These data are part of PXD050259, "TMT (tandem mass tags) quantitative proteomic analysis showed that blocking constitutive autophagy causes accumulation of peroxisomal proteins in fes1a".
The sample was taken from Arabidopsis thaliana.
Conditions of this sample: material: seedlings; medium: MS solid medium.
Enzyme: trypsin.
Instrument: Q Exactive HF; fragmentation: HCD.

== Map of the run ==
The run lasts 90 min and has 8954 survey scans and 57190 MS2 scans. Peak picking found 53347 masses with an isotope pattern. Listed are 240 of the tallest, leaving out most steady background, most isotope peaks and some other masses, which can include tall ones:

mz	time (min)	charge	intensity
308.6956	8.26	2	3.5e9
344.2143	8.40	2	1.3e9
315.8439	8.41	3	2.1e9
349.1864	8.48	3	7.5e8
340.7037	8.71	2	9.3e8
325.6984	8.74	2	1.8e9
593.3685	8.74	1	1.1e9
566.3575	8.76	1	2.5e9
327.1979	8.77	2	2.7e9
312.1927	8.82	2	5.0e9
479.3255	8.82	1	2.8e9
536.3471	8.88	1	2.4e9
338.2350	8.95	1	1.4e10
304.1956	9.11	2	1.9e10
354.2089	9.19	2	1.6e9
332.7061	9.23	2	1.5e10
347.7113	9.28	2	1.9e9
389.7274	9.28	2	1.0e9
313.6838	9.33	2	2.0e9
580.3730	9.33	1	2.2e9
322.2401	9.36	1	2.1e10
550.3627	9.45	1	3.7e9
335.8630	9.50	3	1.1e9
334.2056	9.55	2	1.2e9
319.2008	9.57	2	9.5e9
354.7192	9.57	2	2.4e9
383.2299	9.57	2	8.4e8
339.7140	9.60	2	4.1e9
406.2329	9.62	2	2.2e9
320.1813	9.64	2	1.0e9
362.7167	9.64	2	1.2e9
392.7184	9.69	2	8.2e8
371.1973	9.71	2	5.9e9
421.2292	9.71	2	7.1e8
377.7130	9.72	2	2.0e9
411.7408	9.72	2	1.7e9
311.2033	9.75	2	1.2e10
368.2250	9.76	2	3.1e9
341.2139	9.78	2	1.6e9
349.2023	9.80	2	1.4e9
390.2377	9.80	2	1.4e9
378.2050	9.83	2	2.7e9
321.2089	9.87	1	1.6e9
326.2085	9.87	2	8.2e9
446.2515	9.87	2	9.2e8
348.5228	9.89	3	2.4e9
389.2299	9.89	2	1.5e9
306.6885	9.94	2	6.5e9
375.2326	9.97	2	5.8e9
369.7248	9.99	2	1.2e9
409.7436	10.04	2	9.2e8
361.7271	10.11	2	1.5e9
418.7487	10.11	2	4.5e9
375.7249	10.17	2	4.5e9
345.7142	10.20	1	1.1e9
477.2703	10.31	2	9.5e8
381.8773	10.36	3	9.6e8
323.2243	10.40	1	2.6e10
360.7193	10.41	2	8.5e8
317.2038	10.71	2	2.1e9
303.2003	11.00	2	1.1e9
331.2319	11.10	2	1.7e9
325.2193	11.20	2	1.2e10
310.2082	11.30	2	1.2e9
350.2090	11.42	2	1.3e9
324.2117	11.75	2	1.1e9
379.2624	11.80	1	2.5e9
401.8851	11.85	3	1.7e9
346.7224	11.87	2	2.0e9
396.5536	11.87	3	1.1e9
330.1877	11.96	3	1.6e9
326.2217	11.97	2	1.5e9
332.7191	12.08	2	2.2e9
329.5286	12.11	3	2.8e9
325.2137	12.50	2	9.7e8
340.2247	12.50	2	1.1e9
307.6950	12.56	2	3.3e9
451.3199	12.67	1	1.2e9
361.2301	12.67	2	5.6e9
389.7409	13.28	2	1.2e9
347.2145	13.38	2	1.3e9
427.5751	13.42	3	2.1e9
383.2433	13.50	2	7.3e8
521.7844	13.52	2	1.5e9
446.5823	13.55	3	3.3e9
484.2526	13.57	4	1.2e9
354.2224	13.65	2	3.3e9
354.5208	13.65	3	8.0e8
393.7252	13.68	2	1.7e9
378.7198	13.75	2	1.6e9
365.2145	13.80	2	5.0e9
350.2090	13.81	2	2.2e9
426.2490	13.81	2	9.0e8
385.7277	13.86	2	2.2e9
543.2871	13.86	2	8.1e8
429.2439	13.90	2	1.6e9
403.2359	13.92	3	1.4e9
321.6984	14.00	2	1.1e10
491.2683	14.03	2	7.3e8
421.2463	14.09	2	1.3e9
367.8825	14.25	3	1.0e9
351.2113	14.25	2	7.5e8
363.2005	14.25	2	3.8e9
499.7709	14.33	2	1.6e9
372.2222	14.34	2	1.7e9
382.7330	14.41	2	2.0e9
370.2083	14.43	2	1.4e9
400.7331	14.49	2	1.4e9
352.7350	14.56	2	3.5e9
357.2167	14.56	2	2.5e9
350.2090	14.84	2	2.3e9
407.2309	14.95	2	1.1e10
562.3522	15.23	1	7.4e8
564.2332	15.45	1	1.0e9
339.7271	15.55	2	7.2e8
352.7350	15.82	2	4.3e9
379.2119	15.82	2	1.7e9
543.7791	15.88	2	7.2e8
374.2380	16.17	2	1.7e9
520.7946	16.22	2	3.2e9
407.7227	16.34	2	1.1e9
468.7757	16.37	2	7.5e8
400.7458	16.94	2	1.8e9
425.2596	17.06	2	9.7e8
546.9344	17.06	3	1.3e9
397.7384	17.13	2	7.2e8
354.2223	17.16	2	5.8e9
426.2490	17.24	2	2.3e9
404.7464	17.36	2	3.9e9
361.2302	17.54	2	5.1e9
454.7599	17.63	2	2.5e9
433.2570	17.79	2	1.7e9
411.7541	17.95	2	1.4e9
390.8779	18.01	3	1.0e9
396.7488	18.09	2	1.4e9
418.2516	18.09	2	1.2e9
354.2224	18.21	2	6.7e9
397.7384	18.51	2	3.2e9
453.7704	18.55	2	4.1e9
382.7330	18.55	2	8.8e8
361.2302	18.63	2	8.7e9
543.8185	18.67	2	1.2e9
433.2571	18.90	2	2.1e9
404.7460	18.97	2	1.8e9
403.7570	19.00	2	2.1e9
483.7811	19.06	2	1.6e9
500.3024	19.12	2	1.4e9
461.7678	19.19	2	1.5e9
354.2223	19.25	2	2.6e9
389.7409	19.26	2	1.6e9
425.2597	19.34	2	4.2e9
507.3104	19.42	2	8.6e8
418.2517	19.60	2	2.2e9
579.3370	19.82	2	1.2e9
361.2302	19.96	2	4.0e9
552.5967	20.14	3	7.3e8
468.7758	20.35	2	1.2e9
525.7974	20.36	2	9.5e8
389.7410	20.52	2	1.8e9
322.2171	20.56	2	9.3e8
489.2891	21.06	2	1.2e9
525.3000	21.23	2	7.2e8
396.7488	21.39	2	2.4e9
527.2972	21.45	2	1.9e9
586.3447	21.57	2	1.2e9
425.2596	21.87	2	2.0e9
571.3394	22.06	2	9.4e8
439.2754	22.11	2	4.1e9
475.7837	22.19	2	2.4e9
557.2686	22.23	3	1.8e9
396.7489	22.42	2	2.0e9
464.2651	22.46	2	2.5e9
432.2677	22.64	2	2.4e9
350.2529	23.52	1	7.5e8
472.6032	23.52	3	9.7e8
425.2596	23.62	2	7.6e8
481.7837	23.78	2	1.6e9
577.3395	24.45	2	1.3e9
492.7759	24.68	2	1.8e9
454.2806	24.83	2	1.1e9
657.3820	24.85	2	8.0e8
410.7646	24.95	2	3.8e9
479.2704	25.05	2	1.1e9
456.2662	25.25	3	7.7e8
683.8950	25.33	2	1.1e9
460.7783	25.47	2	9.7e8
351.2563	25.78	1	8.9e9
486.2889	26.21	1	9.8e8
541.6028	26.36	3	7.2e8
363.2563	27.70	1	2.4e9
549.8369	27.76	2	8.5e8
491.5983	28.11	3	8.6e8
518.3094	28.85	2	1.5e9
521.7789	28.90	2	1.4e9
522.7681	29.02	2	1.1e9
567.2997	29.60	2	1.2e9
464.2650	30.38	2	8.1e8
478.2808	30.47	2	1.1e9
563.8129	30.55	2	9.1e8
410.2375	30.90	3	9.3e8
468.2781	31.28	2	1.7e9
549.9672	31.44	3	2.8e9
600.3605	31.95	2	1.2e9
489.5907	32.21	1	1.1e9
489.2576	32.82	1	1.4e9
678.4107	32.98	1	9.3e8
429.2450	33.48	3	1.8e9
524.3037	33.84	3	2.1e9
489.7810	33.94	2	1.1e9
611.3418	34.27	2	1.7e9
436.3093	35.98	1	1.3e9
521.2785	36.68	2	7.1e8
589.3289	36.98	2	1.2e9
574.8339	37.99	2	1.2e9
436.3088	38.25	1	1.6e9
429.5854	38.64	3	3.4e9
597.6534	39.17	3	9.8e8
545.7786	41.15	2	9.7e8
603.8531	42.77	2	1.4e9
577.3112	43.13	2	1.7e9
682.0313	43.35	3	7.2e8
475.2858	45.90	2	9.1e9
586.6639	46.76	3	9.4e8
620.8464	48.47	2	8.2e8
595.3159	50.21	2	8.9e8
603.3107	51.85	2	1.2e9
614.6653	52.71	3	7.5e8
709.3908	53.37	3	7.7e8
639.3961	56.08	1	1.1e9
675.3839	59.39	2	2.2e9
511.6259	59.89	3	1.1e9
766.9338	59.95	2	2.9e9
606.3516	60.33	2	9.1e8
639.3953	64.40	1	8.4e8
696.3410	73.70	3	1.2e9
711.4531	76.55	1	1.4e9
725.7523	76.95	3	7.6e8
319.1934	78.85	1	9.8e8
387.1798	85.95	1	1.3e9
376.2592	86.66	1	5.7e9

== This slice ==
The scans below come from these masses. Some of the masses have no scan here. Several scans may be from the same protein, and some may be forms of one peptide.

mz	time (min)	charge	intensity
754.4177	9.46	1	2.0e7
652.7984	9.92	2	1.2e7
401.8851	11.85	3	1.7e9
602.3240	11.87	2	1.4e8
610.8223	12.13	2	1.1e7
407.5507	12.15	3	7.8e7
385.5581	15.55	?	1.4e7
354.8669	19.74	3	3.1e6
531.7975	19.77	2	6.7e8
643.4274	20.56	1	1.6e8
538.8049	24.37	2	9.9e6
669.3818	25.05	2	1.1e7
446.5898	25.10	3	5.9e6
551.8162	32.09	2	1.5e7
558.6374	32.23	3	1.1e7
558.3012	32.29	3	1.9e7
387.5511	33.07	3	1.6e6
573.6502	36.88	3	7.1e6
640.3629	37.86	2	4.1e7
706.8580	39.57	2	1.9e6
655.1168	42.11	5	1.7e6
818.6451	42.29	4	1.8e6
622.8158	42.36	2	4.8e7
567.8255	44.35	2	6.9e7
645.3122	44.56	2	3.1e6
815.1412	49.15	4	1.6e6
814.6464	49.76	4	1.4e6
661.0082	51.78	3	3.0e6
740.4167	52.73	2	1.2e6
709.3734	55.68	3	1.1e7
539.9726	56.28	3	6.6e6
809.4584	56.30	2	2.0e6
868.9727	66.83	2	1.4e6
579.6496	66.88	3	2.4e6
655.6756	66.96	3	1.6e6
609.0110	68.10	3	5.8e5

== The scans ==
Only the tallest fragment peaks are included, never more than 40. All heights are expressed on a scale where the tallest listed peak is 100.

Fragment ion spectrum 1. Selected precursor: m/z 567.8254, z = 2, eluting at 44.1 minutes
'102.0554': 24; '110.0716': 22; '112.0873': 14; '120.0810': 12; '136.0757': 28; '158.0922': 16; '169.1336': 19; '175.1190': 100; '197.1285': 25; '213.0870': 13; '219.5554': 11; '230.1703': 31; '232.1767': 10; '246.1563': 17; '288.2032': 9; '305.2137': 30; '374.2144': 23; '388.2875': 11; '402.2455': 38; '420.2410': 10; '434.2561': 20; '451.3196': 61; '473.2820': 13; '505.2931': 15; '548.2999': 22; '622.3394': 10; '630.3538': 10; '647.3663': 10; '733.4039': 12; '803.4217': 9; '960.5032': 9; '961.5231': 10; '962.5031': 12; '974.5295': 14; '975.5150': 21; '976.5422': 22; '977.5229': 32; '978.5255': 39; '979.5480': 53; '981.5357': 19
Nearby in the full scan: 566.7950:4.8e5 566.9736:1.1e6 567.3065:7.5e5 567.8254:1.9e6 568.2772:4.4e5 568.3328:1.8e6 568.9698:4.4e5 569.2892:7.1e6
Identified fragments: imm(E) at 102.0554, imm(R-NH3) at 112.0873, y1-NH3 at 158.0922, y1 at 175.1190, y2 at 288.2032, tag ion at 305.2137, y3 at 402.2455, b2 at 505.2931, y5 at 630.3538, b4 at 733.4039
Best candidate: [TMTpro]-AELDNLR
Reliability: 0.90

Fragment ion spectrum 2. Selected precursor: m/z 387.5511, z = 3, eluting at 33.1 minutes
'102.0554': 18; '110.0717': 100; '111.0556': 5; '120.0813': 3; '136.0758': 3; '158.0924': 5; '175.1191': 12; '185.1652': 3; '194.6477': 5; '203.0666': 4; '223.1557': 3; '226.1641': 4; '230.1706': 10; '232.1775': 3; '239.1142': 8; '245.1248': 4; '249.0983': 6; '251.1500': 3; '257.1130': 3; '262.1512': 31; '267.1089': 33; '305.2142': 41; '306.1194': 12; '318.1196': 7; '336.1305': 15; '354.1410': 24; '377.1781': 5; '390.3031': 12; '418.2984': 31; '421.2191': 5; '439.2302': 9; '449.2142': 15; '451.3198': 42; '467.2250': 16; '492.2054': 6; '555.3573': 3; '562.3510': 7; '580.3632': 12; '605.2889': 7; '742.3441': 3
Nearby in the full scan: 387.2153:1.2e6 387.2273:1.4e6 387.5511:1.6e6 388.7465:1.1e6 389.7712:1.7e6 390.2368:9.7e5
Identified fragments: imm(H) at 110.0717, y1-NH3 at 158.0924, y1 at 175.1191, int(DS) at 203.0666, int(HL-CO) at 223.1557, y2-NH3 at 245.1248, int(HL) at 251.1500, y2 at 262.1512, tag ion at 305.2142, y3 at 377.1781, a1 at 390.3031, b1 at 418.2984, y4 at 492.2054, b2 at 555.3573, y5 at 605.2889, y6 at 742.3441
Best candidate: [TMTpro]-LHLDDSR isolated at M+1
Reliability: 0.99

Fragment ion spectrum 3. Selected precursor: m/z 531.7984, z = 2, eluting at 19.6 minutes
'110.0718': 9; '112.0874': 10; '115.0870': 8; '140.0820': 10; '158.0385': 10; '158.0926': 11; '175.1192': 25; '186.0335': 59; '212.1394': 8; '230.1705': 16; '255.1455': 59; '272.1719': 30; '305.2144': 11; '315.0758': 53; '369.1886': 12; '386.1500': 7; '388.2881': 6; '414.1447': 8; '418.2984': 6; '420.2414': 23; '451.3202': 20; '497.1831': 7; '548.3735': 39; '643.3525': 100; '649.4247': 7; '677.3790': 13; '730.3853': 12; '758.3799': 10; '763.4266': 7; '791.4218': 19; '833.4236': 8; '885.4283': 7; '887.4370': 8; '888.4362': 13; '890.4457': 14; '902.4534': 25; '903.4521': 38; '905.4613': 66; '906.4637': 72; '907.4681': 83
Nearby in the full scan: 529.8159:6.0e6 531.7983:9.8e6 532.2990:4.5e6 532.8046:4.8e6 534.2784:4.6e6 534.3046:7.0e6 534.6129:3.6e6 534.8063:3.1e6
Identified fragments: imm(R-NH3) at 112.0874, y1-NH3 at 158.0926, y1 at 175.1192, y2-NH3 at 255.1455, y2 at 272.1719, tag ion at 305.2144, y3-NH3 at 369.1886, b1 at 420.2414, y6 at 643.3525, b4 at 677.3790, a5 at 763.4266, b5 at 791.4218
Best candidate: [TMTpro]-DISGNPR
Reliability: 0.95

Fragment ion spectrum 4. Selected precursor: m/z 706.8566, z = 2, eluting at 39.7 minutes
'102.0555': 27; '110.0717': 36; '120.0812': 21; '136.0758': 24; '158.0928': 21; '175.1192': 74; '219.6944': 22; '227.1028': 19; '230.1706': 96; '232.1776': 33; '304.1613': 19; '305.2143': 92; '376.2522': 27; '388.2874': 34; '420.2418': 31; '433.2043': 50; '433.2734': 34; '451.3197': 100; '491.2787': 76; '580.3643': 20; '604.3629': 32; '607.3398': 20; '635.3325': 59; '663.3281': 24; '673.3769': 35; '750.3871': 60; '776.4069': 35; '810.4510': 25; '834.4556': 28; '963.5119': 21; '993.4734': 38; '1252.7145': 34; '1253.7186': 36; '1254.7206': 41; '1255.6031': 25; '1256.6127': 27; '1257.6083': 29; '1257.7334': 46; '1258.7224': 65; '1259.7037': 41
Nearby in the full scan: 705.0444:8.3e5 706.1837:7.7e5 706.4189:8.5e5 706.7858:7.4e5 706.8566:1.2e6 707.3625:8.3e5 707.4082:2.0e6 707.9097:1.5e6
Identified fragments: imm(F) at 120.0812, y1-NH3 at 158.0928, y1 at 175.1192, tag ion at 305.2143, b1 at 420.2418, y7^2+ at 433.2043, a3 at 635.3325, b3 at 663.3281, y6 at 750.3871, b4 at 776.4069, y8 at 993.4734
Best candidate: [TMTpro]-DQDINFSNR
Reliability: 0.99

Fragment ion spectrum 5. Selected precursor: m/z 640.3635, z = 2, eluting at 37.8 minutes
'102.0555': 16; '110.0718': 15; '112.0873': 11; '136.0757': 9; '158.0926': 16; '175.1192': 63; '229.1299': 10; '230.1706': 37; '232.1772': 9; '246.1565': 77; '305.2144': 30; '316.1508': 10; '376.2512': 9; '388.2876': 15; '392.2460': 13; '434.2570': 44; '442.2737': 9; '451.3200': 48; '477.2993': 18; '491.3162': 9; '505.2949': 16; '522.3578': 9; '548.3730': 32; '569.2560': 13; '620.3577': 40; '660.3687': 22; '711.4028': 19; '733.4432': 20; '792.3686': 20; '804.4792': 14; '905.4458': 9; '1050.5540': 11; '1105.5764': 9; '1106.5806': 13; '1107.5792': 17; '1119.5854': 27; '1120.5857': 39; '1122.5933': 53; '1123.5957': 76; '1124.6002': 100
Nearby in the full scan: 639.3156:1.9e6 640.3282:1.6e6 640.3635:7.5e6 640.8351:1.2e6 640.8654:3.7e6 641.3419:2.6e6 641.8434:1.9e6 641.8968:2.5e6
Identified fragments: imm(E) at 102.0555, imm(R-NH3) at 112.0873, y1-NH3 at 158.0926, y1 at 175.1192, y2-NH3 at 229.1299, y2 at 246.1565, tag ion at 305.2144, b1 at 392.2460, b2 at 491.3162, b3 at 620.3577, y6 at 660.3687, b4 at 733.4432, b5 at 804.4792
Best candidate: [TMTpro]-SVEIATEAR
Reliability: 0.99

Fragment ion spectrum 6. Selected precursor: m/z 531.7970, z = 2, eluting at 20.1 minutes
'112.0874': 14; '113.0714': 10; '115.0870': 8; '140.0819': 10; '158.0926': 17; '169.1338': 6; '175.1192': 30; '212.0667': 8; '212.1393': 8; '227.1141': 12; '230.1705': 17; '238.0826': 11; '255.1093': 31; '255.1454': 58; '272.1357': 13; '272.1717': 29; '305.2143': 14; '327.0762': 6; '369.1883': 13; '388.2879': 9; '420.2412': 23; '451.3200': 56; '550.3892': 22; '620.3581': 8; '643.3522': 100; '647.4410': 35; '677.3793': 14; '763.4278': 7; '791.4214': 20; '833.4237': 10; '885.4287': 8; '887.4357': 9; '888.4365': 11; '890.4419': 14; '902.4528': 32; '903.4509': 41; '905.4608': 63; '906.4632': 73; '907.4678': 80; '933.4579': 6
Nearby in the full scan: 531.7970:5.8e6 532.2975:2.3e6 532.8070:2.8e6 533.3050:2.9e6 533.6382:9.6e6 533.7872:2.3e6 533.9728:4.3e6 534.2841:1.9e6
The same precursor as scan 3. The peaks in common include that scan's b1, b4, b5, y1, y2 and y6.
Identified fragments: imm(R-NH3) at 112.0874, y1-NH3 at 158.0926, y1 at 175.1192, y2-NH3 at 255.1454, y2 at 272.1717, tag ion at 305.2143, y3-NH3 at 369.1883, b1 at 420.2412, b3 at 620.3581, y6 at 643.3522, b4 at 677.3793, a5 at 763.4278, b5 at 791.4214
Best candidate: [TMTpro]-DISGNPR
Reliability: 0.98

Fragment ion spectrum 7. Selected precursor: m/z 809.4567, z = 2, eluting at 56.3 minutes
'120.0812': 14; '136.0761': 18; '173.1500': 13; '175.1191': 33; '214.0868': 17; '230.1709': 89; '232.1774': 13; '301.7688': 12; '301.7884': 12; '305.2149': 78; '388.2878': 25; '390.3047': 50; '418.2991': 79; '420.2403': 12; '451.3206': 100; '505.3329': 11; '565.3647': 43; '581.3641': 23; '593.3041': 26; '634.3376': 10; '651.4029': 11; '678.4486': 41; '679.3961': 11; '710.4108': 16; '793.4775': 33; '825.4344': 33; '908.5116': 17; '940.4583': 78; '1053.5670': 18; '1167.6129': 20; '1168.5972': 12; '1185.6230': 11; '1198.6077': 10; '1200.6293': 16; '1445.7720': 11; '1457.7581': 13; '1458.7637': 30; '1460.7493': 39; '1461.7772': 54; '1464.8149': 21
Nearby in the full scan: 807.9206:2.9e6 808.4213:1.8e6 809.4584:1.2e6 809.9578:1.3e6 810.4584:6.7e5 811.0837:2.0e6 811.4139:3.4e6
Identified fragments: imm(Y) at 136.0761, tag ion at 305.2149, a1 at 390.3047, b1 at 418.2991, y1 at 451.3206, y2 at 565.3647, b2 at 581.3641, y3 at 678.4486, b3 at 710.4108, y4 at 793.4775, b4 at 825.4344, y5 at 908.5116, b5 at 940.4583
Best candidate: [TMTpro]-LYEDDINK[TMTpro]
Reliability: 0.99

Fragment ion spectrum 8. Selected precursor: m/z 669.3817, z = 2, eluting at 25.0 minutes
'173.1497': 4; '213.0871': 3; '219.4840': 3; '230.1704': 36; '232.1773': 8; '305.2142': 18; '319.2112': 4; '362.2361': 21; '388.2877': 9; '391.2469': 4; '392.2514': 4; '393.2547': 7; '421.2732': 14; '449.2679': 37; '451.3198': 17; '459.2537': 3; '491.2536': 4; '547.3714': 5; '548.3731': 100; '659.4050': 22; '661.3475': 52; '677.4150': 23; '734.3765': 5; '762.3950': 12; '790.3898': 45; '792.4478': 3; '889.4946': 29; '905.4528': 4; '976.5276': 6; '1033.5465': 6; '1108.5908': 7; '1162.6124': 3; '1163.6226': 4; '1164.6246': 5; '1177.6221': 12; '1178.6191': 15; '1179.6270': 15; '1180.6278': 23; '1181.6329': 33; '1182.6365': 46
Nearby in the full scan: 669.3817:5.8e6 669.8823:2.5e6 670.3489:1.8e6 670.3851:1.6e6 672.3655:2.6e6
Identified fragments: int(PD) at 213.0871, tag ion at 305.2142, b1 at 362.2361, a2 at 421.2732, b2 at 449.2679, y1 at 451.3198, y2 at 548.3731, y3-H2O at 659.4050, b4 at 661.3475, y3 at 677.4150, a5 at 762.3950, b5 at 790.3898, y4 at 792.4478, y5 at 889.4946, y6 at 976.5276
Best candidate: [TMTpro]-GSPDEPK[TMTpro]
Reliability: 0.99

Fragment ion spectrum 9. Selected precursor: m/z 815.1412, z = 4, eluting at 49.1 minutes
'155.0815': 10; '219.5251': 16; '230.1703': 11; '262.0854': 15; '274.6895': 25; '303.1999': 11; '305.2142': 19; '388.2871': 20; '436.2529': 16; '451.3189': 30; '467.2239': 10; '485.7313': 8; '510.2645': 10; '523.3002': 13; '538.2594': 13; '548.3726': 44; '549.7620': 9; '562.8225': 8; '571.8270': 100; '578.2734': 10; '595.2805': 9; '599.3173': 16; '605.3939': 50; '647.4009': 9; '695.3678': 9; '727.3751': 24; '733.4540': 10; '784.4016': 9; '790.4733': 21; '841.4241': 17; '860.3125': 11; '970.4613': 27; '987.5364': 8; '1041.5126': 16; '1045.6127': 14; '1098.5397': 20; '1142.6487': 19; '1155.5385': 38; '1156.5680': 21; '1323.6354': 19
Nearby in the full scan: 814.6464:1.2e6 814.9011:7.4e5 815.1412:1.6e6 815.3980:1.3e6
Identified fragments: int(GP) at 155.0815, int(GGM[Oxidation]) at 262.0854, y2^2+ at 274.6895, y3^2+ at 303.1999, tag ion at 305.2142, b1 at 436.2529, y1 at 451.3189, int(PPSAGG) at 467.2239, y9^2+ at 523.3002, y2 at 548.3726, y10-H2O^2+ at 562.8225, y10^2+ at 571.8270, b2 at 599.3173, y3 at 605.3939, b3 at 727.3751, y5 at 733.4540, b4 at 784.4016, y6 at 790.4733, b5 at 841.4241, b6 at 970.4613, y10 at 1142.6487, b9 at 1155.5385, b11 at 1323.6354
Best candidate: [TMTpro]-MYQGGEAGGPAAGGM[Oxidation]DEDVPPSAGGAGPK[TMTpro] isolated at M+2
Reliability: 0.99

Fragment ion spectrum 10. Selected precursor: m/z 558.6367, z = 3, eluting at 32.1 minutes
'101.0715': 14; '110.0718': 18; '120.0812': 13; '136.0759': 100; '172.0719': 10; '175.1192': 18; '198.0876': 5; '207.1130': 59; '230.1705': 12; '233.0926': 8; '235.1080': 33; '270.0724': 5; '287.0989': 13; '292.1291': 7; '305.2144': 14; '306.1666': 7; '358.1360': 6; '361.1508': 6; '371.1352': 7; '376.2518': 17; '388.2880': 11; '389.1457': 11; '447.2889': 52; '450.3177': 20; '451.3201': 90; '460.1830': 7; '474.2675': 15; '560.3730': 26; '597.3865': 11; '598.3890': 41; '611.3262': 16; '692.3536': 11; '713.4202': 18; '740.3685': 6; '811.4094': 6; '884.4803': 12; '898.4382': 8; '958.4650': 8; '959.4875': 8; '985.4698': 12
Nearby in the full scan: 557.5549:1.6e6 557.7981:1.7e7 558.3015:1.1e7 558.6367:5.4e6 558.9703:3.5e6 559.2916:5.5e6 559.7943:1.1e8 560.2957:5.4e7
Identified fragments: imm(Q) at 101.0715, imm(H) at 110.0718, y1 at 175.1192, tag ion at 305.2144, y5^2+ at 306.1666, b1 at 376.2518, b2 at 447.2889, y4 at 474.2675, b3 at 560.3730, y5 at 611.3262, y6 at 740.3685, y7 at 811.4094, y8 at 898.4382, y9 at 985.4698
Best candidate: [TMTpro]-AAIQSSAEHGIER isolated at M+1
Reliability: 0.99

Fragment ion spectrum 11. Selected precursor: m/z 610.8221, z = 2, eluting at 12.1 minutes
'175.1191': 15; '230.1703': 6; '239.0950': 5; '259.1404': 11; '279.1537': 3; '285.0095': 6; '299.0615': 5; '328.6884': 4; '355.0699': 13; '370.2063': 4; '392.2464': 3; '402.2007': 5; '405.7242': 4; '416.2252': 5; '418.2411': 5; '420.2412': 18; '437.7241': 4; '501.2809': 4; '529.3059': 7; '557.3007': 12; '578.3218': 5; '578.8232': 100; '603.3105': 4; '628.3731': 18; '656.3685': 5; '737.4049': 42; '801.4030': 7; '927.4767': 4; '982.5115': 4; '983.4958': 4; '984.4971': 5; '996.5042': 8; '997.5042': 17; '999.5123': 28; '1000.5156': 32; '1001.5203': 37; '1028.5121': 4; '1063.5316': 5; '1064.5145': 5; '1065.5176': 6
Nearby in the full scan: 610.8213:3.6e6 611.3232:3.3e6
Identified fragments: y1 at 175.1191, y2-NH3 at 259.1404, a1 at 392.2464, y4 at 418.2411, b1 at 420.2412, b5^2+ at 437.7241, y5-CH4SO at 501.2809, a2 at 529.3059, b2 at 557.3007, precursor-CH4SO^2+ at 578.8232, a3 at 628.3731, b3 at 656.3685, y7-CH4SO at 737.4049, y7 at 801.4030, b7-H2O at 1028.5121
Best candidate: [TMTpro]-DHVM[Oxidation]AATR
Reliability: 0.99

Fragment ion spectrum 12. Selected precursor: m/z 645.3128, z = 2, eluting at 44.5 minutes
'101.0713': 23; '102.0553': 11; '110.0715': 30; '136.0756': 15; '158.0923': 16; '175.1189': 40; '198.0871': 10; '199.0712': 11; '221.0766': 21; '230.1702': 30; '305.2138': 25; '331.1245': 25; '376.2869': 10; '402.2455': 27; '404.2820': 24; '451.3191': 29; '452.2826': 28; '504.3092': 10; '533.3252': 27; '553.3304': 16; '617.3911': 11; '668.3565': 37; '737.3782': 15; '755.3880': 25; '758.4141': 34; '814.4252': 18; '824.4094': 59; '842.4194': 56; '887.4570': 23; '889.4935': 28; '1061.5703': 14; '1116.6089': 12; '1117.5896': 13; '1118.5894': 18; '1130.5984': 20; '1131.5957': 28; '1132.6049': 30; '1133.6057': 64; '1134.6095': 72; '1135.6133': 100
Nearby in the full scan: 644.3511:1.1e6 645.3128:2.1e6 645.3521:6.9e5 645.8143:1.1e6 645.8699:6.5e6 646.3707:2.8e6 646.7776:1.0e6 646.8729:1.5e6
Identified fragments: imm(Q) at 101.0713, y2 at 221.0766, tag ion at 305.2138, y3-H2O at 331.1245, b1 at 452.2826, b2 at 553.3304, b3 at 668.3565, b4-H2O at 737.3782, b4 at 755.3880, a5 at 814.4252, b5-H2O at 824.4094, b5 at 842.4194
Best candidate: [TMTpro]-FTDSSVQSD
Reliability: 0.99

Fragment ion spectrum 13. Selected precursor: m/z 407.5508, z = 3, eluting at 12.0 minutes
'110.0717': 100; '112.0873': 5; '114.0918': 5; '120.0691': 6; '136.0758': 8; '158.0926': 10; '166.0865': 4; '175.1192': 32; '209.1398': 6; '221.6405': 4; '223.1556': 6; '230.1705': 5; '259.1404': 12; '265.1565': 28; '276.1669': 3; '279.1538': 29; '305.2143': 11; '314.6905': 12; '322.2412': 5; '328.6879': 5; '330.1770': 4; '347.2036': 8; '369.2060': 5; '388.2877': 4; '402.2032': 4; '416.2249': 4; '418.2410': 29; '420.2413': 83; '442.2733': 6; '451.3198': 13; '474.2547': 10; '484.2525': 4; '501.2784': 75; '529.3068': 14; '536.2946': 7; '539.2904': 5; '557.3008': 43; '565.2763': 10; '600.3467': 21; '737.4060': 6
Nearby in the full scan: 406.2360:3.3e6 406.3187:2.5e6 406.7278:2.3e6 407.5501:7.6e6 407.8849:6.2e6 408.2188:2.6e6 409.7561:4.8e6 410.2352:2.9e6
The same neutral mass as scan 11, at another charge and at about the same time. Recurring here: scan 11's b1, b2, y1 and y4.
Identified fragments: imm(H) at 110.0717, imm(R-NH3) at 112.0873, y1-NH3 at 158.0926, y1 at 175.1192, y2-NH3 at 259.1404, y2 at 276.1669, b2^2+ at 279.1538, tag ion at 305.2143, b3^2+ at 328.6879, y3-NH3 at 330.1770, y3 at 347.2036, b4^2+ at 402.2032, y4 at 418.2410, b1 at 420.2413, y5-CH4SO at 501.2784, a2 at 529.3068, b2-H2O at 539.2904, b2 at 557.3008, y5 at 565.2763, y6-CH4SO at 600.3467, y7-CH4SO at 737.4060
Best candidate: [TMTpro]-DHVM[Oxidation]AATR
Reliability: 0.99

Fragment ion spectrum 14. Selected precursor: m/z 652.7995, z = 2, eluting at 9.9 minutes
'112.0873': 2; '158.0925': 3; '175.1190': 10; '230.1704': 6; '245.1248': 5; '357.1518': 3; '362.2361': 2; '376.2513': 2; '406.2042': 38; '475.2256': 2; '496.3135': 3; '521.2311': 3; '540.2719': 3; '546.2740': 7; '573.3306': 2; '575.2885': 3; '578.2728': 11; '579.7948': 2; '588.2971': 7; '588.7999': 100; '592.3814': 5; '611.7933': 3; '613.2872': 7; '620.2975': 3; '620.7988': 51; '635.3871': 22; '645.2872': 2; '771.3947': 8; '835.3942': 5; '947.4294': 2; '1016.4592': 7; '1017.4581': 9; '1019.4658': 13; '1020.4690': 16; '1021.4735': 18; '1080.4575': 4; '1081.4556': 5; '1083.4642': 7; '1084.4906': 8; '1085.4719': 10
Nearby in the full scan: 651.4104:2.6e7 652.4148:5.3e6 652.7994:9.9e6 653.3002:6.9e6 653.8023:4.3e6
Identified fragments: imm(R-NH3) at 112.0873, y1-NH3 at 158.0925, y1 at 175.1190, y2-NH3 at 245.1248, b1 at 362.2361, y4 at 406.2042, y5 at 521.2311, b3-CH4SO at 573.3306, b3-NH3 at 620.2975, precursor-CH4SO^2+ at 620.7988, b5-CH4SO at 835.3942
Best candidate: [TMTpro]-GM[Oxidation]QM[Oxidation]DGSSR
Reliability: 0.99

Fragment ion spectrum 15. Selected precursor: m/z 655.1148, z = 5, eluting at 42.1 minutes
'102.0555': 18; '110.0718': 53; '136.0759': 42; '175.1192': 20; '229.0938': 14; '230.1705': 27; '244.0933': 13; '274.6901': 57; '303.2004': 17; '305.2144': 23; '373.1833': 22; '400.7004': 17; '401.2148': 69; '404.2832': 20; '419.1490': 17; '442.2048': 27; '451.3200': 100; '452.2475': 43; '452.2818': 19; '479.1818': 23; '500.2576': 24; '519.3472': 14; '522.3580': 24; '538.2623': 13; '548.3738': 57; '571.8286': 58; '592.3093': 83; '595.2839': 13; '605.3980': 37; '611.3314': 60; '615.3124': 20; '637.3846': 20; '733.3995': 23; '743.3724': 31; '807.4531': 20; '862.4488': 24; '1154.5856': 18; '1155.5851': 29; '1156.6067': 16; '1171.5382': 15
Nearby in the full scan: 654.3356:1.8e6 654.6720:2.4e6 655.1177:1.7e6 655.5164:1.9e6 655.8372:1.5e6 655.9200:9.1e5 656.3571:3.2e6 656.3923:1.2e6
Identified fragments: imm(E) at 102.0555, imm(Y) at 136.0759, int(GGE) at 244.0933, y2^2+ at 274.6901, y3^2+ at 303.2004, tag ion at 305.2144, y1 at 451.3200, b1 at 452.2475, y2 at 548.3738, y10^2+ at 571.8286, y3 at 605.3980, b2 at 615.3124, b3 at 743.3724, b9 at 1171.5382
Best candidate: [TMTpro]-M[Oxidation]YQGGEAGGPAAGGM[Oxidation]DEDVPPSAGGAGPK[TMTpro]
Reliability: 0.90

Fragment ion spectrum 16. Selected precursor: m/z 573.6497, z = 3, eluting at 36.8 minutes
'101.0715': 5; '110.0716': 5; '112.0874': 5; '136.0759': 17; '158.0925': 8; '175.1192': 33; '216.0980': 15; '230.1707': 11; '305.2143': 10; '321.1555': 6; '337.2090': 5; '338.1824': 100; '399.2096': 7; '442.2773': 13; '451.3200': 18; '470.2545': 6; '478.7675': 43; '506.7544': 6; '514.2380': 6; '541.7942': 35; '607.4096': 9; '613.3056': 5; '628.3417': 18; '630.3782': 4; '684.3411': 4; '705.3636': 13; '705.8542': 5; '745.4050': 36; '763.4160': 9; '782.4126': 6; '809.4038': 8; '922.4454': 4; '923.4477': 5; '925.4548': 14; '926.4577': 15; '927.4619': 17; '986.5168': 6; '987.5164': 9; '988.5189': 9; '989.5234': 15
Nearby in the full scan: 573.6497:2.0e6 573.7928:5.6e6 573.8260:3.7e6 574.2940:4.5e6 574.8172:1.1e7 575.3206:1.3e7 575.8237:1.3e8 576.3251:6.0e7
Identified fragments: imm(Q) at 101.0715, imm(R-NH3) at 112.0874, y1-NH3 at 158.0925, y1 at 175.1192, tag ion at 305.2143, y5^2+ at 337.2090, y8-NH3^2+ at 470.2545, y8^2+ at 478.7675, b3-H2O at 630.3782, b4-H2O at 745.4050, b4 at 763.4160
Best candidate: [TMTpro]-IETDPADRTQLR
Reliability: 0.90

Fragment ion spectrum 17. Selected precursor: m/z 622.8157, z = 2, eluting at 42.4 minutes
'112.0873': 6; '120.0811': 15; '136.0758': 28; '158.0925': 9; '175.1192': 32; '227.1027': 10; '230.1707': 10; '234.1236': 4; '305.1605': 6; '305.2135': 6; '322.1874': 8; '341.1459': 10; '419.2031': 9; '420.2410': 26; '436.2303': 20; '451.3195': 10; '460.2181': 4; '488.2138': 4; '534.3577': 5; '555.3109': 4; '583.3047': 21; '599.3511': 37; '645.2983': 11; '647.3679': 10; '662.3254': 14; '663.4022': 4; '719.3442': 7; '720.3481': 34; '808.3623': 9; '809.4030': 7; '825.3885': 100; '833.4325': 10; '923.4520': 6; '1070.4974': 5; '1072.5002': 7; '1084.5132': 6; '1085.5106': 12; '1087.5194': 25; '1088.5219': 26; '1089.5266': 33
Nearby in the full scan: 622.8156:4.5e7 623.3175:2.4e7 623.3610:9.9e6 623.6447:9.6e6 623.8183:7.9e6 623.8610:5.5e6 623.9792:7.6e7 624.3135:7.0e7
Identified fragments: imm(R-NH3) at 112.0873, imm(F) at 120.0811, imm(Y) at 136.0758, y1-NH3 at 158.0925, y1 at 175.1192, int(PE) at 227.1027, y2-NH3 at 305.1605, tag ion at 305.2135, y2 at 322.1874, int(PEN) at 341.1459, y3-NH3 at 419.2031, b1 at 420.2410, y3 at 436.2303, int(PENF) at 488.2138, a2 at 555.3109, b2 at 583.3047, y5-NH3 at 645.2983, y5 at 662.3254, y6-NH3 at 808.3623, b4 at 809.4030, y6 at 825.3885
Best candidate: [TMTpro]-DYPENFR
Reliability: 0.99

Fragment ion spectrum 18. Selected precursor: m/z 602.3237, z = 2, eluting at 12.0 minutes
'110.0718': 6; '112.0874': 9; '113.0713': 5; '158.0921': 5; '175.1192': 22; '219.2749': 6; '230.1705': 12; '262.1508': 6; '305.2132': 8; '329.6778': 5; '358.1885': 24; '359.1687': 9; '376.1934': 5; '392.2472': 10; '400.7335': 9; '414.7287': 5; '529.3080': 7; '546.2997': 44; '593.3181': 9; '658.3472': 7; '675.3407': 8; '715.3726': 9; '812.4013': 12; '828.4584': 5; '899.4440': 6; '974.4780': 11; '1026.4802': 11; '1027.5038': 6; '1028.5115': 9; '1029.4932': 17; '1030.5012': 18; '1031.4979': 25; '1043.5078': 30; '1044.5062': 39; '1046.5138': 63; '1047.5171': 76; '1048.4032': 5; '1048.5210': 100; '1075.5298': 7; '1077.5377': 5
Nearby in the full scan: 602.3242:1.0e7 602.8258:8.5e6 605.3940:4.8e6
Identified fragments: imm(H) at 110.0718, imm(R-NH3) at 112.0874, y1-NH3 at 158.0921, y1 at 175.1192, y2 at 262.1508, tag ion at 305.2132, b4^2+ at 358.1885, y3-NH3 at 359.1687, y3 at 376.1934, b1 at 392.2472, b5^2+ at 414.7287, b2 at 529.3080, y5 at 546.2997, precursor-H2O^2+ at 593.3181, b3 at 658.3472, y6 at 675.3407, b4 at 715.3726, y7 at 812.4013, b5 at 828.4584
Best candidate: [TMTpro]-SHEGINSR
Reliability: 0.99

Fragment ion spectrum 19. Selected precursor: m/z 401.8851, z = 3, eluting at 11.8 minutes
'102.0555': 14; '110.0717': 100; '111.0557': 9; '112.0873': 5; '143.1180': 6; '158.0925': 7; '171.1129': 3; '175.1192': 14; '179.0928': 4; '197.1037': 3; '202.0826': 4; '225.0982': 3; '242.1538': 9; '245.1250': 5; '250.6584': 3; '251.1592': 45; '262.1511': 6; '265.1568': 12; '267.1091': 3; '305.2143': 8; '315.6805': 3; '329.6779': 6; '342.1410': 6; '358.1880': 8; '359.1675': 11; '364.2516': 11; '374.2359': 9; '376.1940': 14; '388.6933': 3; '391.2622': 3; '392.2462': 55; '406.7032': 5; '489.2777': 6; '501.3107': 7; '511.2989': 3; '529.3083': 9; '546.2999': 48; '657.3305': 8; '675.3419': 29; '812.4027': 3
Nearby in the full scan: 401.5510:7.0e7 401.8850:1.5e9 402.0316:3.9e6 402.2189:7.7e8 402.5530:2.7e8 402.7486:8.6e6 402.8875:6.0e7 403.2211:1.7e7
The same neutral mass as scan 18, in a different charge state and at about the same time. Recurring here: scan 18's b2, b4^2+, y1, y2, y3, y5, y6 and y7.
Identified fragments: imm(E) at 102.0555, imm(H) at 110.0717, imm(R-NH3) at 112.0873, int(GI-CO) at 143.1180, y1-NH3 at 158.0925, int(GI) at 171.1129, y1 at 175.1192, int(NS) at 202.0826, y2-NH3 at 245.1250, y2 at 262.1511, b2^2+ at 265.1568, int(HE) at 267.1091, tag ion at 305.2143, b3^2+ at 329.6779, b4^2+ at 358.1880, y3-NH3 at 359.1675, a1 at 364.2516, y3 at 376.1940, b1 at 392.2462, y7^2+ at 406.7032, y4 at 489.2777, a2 at 501.3107, b2-H2O at 511.2989, b2 at 529.3083, y5 at 546.2999, y6-H2O at 657.3305, y6 at 675.3419, y7 at 812.4027
Best candidate: [TMTpro]-SHEGINSR
Reliability: 0.99

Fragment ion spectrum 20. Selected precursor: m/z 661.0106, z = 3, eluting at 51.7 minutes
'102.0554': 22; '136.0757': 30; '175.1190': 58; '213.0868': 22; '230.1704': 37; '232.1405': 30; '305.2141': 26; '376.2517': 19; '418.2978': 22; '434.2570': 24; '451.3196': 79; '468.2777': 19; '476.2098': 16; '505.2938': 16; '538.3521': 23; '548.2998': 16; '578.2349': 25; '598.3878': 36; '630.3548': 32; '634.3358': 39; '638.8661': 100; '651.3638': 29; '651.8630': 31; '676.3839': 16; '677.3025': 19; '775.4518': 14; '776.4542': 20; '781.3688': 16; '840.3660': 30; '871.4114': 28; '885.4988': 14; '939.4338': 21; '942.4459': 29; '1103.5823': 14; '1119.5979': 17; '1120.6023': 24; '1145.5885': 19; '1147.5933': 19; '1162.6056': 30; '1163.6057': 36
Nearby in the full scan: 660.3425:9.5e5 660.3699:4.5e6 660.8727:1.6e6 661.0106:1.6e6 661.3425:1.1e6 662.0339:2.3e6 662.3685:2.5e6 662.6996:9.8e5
Identified fragments: imm(E) at 102.0554, tag ion at 305.2141, b1 at 376.2517, y1 at 451.3196, b2 at 505.2938, y2 at 598.3878, b3 at 634.3358, b4 at 781.3688, y5 at 885.4988
Best candidate: [TMTpro]-AEEM[Oxidation]ESVGTEFK[TMTpro]
Reliability: 0.99

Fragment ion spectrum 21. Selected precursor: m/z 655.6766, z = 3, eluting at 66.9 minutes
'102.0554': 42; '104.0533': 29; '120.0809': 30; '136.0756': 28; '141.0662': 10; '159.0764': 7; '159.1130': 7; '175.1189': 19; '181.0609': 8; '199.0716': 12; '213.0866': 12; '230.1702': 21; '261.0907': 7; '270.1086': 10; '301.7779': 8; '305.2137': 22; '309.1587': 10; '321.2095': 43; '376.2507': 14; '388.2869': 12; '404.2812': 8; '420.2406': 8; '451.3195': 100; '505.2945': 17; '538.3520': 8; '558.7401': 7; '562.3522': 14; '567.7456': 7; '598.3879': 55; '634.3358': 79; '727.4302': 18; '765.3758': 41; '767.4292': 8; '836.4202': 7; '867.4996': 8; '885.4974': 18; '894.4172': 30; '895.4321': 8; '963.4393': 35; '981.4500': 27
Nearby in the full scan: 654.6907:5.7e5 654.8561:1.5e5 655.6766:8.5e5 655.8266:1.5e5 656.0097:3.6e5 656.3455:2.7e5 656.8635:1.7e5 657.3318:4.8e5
Relative to scan 20, this peptide measures about 16.00 Da lighter. Shared peaks include scan 20's b1, b2, b3, y1, y2 and y5. Shifted by that mass: that scan's b4 to 765.3758.
Identified fragments: imm(E) at 102.0554, imm(M) at 104.0533, imm(F) at 120.0809, int(GT-H2O) at 141.0662, int(GT) at 159.0764, int(EM) at 261.0907, tag ion at 305.2137, b1 at 376.2507, y1 at 451.3195, b2 at 505.2945, y2 at 598.3879, b3 at 634.3358, y3 at 727.4302, b4 at 765.3758, y5 at 885.4974, b5 at 894.4172, b6-H2O at 963.4393, b6 at 981.4500
Best candidate: [TMTpro]-AEEMESVGTEFK[TMTpro]
Reliability: 0.99

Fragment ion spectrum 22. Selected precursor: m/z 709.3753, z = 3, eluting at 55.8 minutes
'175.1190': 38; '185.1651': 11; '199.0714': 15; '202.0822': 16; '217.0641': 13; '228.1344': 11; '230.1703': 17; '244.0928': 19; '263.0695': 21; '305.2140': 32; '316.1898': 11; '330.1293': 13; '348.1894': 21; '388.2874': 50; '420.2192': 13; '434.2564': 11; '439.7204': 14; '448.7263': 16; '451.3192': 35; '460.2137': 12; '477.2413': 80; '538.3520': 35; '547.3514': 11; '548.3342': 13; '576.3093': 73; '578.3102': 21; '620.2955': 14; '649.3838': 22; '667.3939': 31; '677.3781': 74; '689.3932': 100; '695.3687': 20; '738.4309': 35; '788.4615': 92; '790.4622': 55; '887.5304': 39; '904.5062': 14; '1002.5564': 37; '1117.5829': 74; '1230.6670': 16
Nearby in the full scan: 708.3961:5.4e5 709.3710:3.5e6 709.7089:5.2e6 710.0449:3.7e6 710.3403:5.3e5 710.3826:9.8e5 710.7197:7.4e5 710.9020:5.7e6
Identified fragments: y1 at 175.1190, b2-CH4SO at 199.0714, int(NS) at 202.0822, b2 at 263.0695, tag ion at 305.2140, int(DDV) at 330.1293, b3^2+ at 348.1894, y4 at 420.2192, b5-H2O^2+ at 439.7204, b5^2+ at 448.7263, y5-NH3 at 460.2137, y5 at 477.2413, int(K[TMTpro]N) at 547.3514, int(DK[TMTpro]) at 548.3342, y6 at 576.3093, b8^2+ at 620.2955, y7 at 689.3932, b3 at 695.3687, y8 at 788.4615, y9 at 887.5304, y10 at 1002.5564, y11 at 1117.5829, y12 at 1230.6670
Best candidate: M[Oxidation]DK[TMTpro]NSIDDVVLVGGSTR
Reliability: 0.99

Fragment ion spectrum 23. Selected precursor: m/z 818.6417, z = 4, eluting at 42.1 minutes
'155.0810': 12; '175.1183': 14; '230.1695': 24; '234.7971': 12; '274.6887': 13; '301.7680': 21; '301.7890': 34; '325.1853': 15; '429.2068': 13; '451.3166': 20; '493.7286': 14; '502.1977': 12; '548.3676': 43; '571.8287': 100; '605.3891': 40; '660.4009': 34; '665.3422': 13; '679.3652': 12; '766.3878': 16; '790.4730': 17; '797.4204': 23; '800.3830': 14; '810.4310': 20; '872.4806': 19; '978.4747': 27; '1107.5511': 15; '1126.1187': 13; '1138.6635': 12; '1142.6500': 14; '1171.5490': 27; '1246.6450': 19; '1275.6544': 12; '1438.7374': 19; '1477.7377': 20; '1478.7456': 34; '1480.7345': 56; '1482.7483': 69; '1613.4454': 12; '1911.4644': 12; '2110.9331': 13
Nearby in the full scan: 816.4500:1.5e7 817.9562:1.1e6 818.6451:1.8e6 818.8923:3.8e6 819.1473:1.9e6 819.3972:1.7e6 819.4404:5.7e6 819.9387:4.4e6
Same neutral mass as scan 15, at another charge and at about the same time. Recurring here: scan 15's b9, y1, y2, y2^2+, y3 and y10^2+.
Identified fragments: y2^2+ at 274.6887, y1 at 451.3166, y2 at 548.3676, y10^2+ at 571.8287, y3 at 605.3891, b3-CH4SO at 679.3652, y6 at 790.4730, b4 at 800.3830, y10 at 1142.6500, b9 at 1171.5490
Best candidate: [TMTpro]-M[Oxidation]YQGGEAGGPAAGGM[Oxidation]DEDVPPSAGGAGPK[TMTpro]
Reliability: 0.90

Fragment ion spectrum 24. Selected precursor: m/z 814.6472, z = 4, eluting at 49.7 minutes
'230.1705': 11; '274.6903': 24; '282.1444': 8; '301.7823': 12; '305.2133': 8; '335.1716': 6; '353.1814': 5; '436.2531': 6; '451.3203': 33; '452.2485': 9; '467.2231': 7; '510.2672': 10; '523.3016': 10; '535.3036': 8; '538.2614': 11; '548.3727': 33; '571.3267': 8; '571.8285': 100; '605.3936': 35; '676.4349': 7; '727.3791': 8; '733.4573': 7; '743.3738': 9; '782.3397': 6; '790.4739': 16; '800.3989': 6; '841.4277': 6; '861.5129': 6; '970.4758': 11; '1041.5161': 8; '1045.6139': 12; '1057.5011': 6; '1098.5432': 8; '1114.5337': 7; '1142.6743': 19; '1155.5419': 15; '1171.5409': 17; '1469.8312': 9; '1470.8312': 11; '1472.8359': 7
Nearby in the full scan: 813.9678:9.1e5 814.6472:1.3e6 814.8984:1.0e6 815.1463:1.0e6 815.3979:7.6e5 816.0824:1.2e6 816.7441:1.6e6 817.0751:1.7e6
Relative to scan 15, the neutral mass is about 15.98 Da lighter. Shared peaks include scan 15's y1, y2, y2^2+, y3 and y10^2+. Moved by the same mass: scan 15's b3 to 727.3791, b9 to 1155.5419.
Identified fragments: y2^2+ at 274.6903, int(PPS) at 282.1444, tag ion at 305.2133, int(PPSA) at 353.1814, b1 at 436.2531, y1 at 451.3203, int(PPSAGG) at 467.2231, y9^2+ at 523.3016, y2 at 548.3727, a2 at 571.3267, y10^2+ at 571.8285, y3 at 605.3936, y4 at 676.4349, b3 at 727.3791, y5 at 733.4573, y6 at 790.4739, b5 at 841.4277, y7 at 861.5129, b6 at 970.4758, b9 at 1155.5419
Best candidate: [TMTpro]-MYQGGEAGGPAAGGM[Oxidation]DEDVPPSAGGAGPK[TMTpro]
Reliability: 0.50
Could also be: [TMTpro]-M[Oxidation]YQGGEAGGPAAGGMDEDVPPSAGGAGPK[TMTpro] - 0.45

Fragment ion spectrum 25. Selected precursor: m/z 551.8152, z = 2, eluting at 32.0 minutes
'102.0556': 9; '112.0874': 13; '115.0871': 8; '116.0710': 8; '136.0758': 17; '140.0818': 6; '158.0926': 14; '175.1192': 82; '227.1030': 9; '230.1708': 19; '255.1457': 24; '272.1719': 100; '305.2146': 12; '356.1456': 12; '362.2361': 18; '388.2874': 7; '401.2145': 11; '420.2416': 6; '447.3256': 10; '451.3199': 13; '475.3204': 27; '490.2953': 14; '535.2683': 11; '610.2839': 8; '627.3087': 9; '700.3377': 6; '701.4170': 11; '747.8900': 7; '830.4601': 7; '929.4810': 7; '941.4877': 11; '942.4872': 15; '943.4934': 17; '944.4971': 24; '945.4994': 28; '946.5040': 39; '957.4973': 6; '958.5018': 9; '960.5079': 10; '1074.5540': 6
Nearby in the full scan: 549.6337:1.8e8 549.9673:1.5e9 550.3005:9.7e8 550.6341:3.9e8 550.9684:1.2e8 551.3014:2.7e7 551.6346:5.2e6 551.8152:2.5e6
Identified fragments: imm(E) at 102.0556, imm(R-NH3) at 112.0874, y1-NH3 at 158.0926, y1 at 175.1192, int(PE) at 227.1030, y2-NH3 at 255.1457, y2 at 272.1719, tag ion at 305.2146, int(PEE) at 356.1456, b1 at 362.2361, y3 at 401.2145, a2 at 447.3256, b2 at 475.3204, y5-NH3 at 610.2839, y5 at 627.3087, b4 at 701.4170, b5 at 830.4601
Best candidate: [TMTpro]-GIPEEPR isolated at M+1
Reliability: 0.98

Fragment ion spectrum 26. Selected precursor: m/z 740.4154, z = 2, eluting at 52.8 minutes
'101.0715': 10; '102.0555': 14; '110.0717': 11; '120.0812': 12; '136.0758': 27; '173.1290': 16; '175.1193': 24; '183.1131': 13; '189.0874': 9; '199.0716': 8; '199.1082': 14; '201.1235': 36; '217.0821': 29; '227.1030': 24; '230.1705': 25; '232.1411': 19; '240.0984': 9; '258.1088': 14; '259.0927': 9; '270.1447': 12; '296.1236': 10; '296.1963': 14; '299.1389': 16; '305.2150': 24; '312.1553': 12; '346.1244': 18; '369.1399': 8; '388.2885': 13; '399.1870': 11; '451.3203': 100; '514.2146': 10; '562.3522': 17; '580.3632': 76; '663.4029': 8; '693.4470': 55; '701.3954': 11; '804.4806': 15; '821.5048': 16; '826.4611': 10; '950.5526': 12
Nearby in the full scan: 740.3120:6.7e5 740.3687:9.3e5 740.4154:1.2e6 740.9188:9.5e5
Identified fragments: imm(Q) at 101.0715, imm(E) at 102.0555, a2 at 173.1290, b2-H2O at 183.1131, int(SE-CO) at 189.0874, int(SE-H2O) at 199.0716, b2 at 201.1235, int(SE) at 217.0821, int(EQ-H2O) at 240.0984, int(EQ) at 258.1088, int(EE) at 259.0927, b3-H2O at 296.1963, tag ion at 305.2150, int(SEE) at 346.1244, y1 at 451.3203, y2-H2O at 562.3522, y2 at 580.3632, y3 at 693.4470, y4-NH3 at 804.4806, y4 at 821.5048, y5 at 950.5526
Best candidate: LSLSEEQLEK[TMTpro]
Reliability: 0.99

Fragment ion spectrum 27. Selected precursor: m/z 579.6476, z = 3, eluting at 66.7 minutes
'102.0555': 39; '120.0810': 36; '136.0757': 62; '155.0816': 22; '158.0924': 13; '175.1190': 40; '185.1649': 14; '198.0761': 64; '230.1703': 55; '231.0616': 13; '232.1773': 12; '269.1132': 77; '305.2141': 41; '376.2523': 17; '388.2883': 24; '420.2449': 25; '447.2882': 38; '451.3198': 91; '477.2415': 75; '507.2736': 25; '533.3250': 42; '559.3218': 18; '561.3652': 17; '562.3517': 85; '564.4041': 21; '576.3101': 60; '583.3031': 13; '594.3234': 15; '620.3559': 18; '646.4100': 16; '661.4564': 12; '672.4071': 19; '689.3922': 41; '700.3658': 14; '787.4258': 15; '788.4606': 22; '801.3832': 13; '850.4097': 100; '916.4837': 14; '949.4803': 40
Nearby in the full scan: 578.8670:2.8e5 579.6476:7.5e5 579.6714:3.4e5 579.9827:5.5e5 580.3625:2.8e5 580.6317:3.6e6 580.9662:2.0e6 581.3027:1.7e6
Compared with scan 22, the neutral mass is about 389.18 Da lighter. The peaks in common include that scan's y1, y5, y6, y7 and y8.
Identified fragments: y1-NH3 at 158.0924, y1 at 175.1190, tag ion at 305.2141, b1 at 420.2449, y5 at 477.2415, b2 at 507.2736, y6 at 576.3101, b3 at 620.3559, y7 at 689.3922, y8 at 788.4606, b5 at 850.4097, b6 at 949.4803
Best candidate: [TMTpro]-N[Deamidated]SIDDVVLVGGSTR
Reliability: 0.99

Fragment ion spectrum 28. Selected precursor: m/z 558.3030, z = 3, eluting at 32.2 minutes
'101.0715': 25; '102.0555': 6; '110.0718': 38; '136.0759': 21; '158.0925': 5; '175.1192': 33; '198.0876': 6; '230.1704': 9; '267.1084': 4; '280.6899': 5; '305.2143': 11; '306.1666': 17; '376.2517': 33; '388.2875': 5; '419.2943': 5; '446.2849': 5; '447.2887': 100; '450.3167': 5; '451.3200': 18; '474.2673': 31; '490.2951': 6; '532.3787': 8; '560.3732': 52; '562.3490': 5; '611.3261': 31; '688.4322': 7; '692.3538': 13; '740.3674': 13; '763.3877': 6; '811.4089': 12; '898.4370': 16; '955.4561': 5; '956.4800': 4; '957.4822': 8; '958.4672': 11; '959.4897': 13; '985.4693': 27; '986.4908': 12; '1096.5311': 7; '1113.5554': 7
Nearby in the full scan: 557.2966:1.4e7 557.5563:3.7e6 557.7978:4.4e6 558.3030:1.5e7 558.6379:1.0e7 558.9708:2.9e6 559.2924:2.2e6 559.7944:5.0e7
Identified fragments: imm(Q) at 101.0715, imm(E) at 102.0555, imm(H) at 110.0718, y1-NH3 at 158.0925, y1 at 175.1192, int(EH) at 267.1084, tag ion at 305.2143, y5^2+ at 306.1666, b1 at 376.2517, a2 at 419.2943, b2 at 447.2887, y4 at 474.2673, a3 at 532.3787, b3 at 560.3732, y5 at 611.3261, b4 at 688.4322, y6 at 740.3674, y7 at 811.4089, y8 at 898.4370, y9 at 985.4693
Best candidate: [TMTpro]-AAIQSSAEHGIER
Reliability: 0.99

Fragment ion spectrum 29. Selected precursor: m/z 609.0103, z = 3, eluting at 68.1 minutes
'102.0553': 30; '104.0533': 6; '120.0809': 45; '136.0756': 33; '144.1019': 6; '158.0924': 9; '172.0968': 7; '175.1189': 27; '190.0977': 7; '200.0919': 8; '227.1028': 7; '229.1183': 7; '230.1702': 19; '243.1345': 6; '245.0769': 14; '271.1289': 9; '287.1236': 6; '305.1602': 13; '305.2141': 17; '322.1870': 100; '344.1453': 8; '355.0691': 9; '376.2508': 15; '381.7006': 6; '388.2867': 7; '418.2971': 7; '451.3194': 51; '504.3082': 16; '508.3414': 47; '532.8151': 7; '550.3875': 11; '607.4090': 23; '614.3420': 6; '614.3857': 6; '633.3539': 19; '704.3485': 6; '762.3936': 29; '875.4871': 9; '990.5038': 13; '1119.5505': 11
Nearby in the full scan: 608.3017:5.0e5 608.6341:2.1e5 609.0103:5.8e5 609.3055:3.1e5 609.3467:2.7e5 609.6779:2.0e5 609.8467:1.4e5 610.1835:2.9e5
Identified fragments: imm(E) at 102.0553, tag ion at 305.2141, int(DEV) at 344.1453, b1 at 376.2508, y1 at 451.3194, b2 at 504.3082, y2 at 508.3414, y3 at 607.4090, b3 at 633.3539, b4 at 762.3936, b6 at 990.5038, b7 at 1119.5505
Best candidate: [TMTpro]-AQEELDEVVGK[TMTpro]
Reliability: 0.99

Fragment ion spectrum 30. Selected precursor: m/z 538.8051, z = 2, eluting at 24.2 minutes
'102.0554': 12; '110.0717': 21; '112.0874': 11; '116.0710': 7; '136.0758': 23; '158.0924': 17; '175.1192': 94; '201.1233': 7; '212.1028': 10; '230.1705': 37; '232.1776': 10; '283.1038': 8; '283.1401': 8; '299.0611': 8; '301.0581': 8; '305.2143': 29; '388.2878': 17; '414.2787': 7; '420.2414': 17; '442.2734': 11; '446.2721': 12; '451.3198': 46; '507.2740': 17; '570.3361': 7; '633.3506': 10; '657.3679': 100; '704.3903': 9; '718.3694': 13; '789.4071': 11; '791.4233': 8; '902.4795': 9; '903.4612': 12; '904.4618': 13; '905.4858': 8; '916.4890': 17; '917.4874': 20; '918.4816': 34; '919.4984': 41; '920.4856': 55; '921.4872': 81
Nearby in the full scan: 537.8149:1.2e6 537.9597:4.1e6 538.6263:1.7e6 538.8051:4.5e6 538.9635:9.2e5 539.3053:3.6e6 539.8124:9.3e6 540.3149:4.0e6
Identified fragments: imm(R-NH3) at 112.0874, y1-NH3 at 158.0924, y1 at 175.1192, int(PNA) at 283.1401, tag ion at 305.2143, b1 at 420.2414, b2 at 507.2740, y5 at 570.3361, y6 at 657.3679, b4 at 718.3694, b5 at 789.4071
Best candidate: [TMTpro]-DSPNALR
Reliability: 0.98

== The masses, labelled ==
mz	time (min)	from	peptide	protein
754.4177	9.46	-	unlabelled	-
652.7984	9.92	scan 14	[TMTpro]-GM[Oxidation]QM[Oxidation]DGSSR	TIF3C1
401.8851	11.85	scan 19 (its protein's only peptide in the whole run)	[TMTpro]-SHEGINSR	RPL30A (or a close relative) (rests on one peptide)
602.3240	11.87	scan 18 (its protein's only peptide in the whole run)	[TMTpro]-SHEGINSR	RPL30A (or a close relative) (rests on one peptide)
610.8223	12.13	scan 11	[TMTpro]-DHVM[Oxidation]AATR	TIF3C1
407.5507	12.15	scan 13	[TMTpro]-DHVM[Oxidation]AATR	TIF3C1
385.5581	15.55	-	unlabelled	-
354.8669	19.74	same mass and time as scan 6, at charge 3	[TMTpro]-DISGNPR	HSP70-3
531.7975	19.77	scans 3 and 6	[TMTpro]-DISGNPR	HSP70-3
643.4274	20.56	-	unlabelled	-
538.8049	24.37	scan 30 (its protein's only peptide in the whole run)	[TMTpro]-DSPNALR	AHL20 (or a close relative) (rests on one peptide)
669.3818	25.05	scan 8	[TMTpro]-GSPDEPK[TMTpro]	GRXS17
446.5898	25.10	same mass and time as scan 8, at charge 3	[TMTpro]-GSPDEPK[TMTpro]	GRXS17
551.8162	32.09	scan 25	[TMTpro]-GIPEEPR isolated at M+1	GRXS17
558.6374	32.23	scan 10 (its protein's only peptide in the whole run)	[TMTpro]-AAIQSSAEHGIER isolated at M+1	WAT1 (rests on one peptide)
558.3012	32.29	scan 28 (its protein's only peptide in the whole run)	[TMTpro]-AAIQSSAEHGIER	WAT1 (rests on one peptide)
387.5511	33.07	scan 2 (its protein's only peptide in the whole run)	[TMTpro]-LHLDDSR isolated at M+1	CBSCBSPB1 (rests on one peptide)
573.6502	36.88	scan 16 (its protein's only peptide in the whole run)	[TMTpro]-IETDPADRTQLR	ALPHA-ADR (or a close relative) (rests on one peptide)
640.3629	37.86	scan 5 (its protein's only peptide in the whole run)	[TMTpro]-SVEIATEAR	HMT-2 (rests on one peptide)
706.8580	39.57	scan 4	[TMTpro]-DQDINFSNR	hypothetical protein (A0A7G2EWN6)
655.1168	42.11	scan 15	[TMTpro]-M[Oxidation]YQGGEAGGPAAGGM[Oxidation]DEDVPPSAGGAGPK[TMTpro]	HSP70-3
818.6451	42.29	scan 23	[TMTpro]-M[Oxidation]YQGGEAGGPAAGGM[Oxidation]DEDVPPSAGGAGPK[TMTpro]	HSP70-3
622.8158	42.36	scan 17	[TMTpro]-DYPENFR	RFNR1
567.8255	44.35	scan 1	[TMTpro]-AELDNLR	GRXS17
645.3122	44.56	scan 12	[TMTpro]-FTDSSVQSD	HSP70-3
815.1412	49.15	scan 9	[TMTpro]-MYQGGEAGGPAAGGM[Oxidation]DEDVPPSAGGAGPK[TMTpro] isolated at M+2	HSP70-3
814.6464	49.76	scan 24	[TMTpro]-MYQGGEAGGPAAGGM[Oxidation]DEDVPPSAGGAGPK[TMTpro] (site uncertain)	HSP70-3
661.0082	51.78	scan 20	[TMTpro]-AEEM[Oxidation]ESVGTEFK[TMTpro]	hypothetical protein (A0A7G2EWN6)
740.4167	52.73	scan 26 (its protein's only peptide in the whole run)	LSLSEEQLEK[TMTpro]	PLC7 (or a close relative) (rests on one peptide)
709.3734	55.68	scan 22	M[Oxidation]DK[TMTpro]NSIDDVVLVGGSTR	HSP70-3
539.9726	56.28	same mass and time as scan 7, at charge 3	[TMTpro]-LYEDDINK[TMTpro]	TIF3C1
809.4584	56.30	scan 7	[TMTpro]-LYEDDINK[TMTpro]	TIF3C1
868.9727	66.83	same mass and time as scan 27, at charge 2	[TMTpro]-N[Deamidated]SIDDVVLVGGSTR	HSP70-3
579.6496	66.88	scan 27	[TMTpro]-N[Deamidated]SIDDVVLVGGSTR	HSP70-3
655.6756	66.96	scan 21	[TMTpro]-AEEMESVGTEFK[TMTpro]	hypothetical protein (A0A7G2EWN6)
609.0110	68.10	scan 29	[TMTpro]-AQEELDEVVGK[TMTpro]	hypothetical protein (A0A7G2EWN6)

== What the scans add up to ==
- Scans 1, 8 and 25: 3 peptides of Monothiol glutaredoxin-S17 (GRXS17, Q9ZPH2). These scans cover residues 12-18, 172-178 and 409-415 of its 488 residues.
- Scans 3, 6, 9, 12, 15, 22, 23, 24 and 27: 5 peptides of Heat shock 70 kDa protein 3 (HSP70-3, O65719). These scans cover residues 81-89, 258-264, 332-348 and 616-644 of its 649 residues.
- Scans 4, 20, 21 and 29: 3 peptides of hypothetical protein (AT9943_LOCUS15366, A0A7G2EWN6). These scans cover residues 101-109, 204-215 and 340-350 of its 516 residues.
- Scans 7, 11, 13 and 14: 3 peptides of Eukaryotic translation initiation factor 3 subunit C (TIF3C1, O49160). These scans cover residues 154-161, 666-673 and 882-890 of its 900 residues.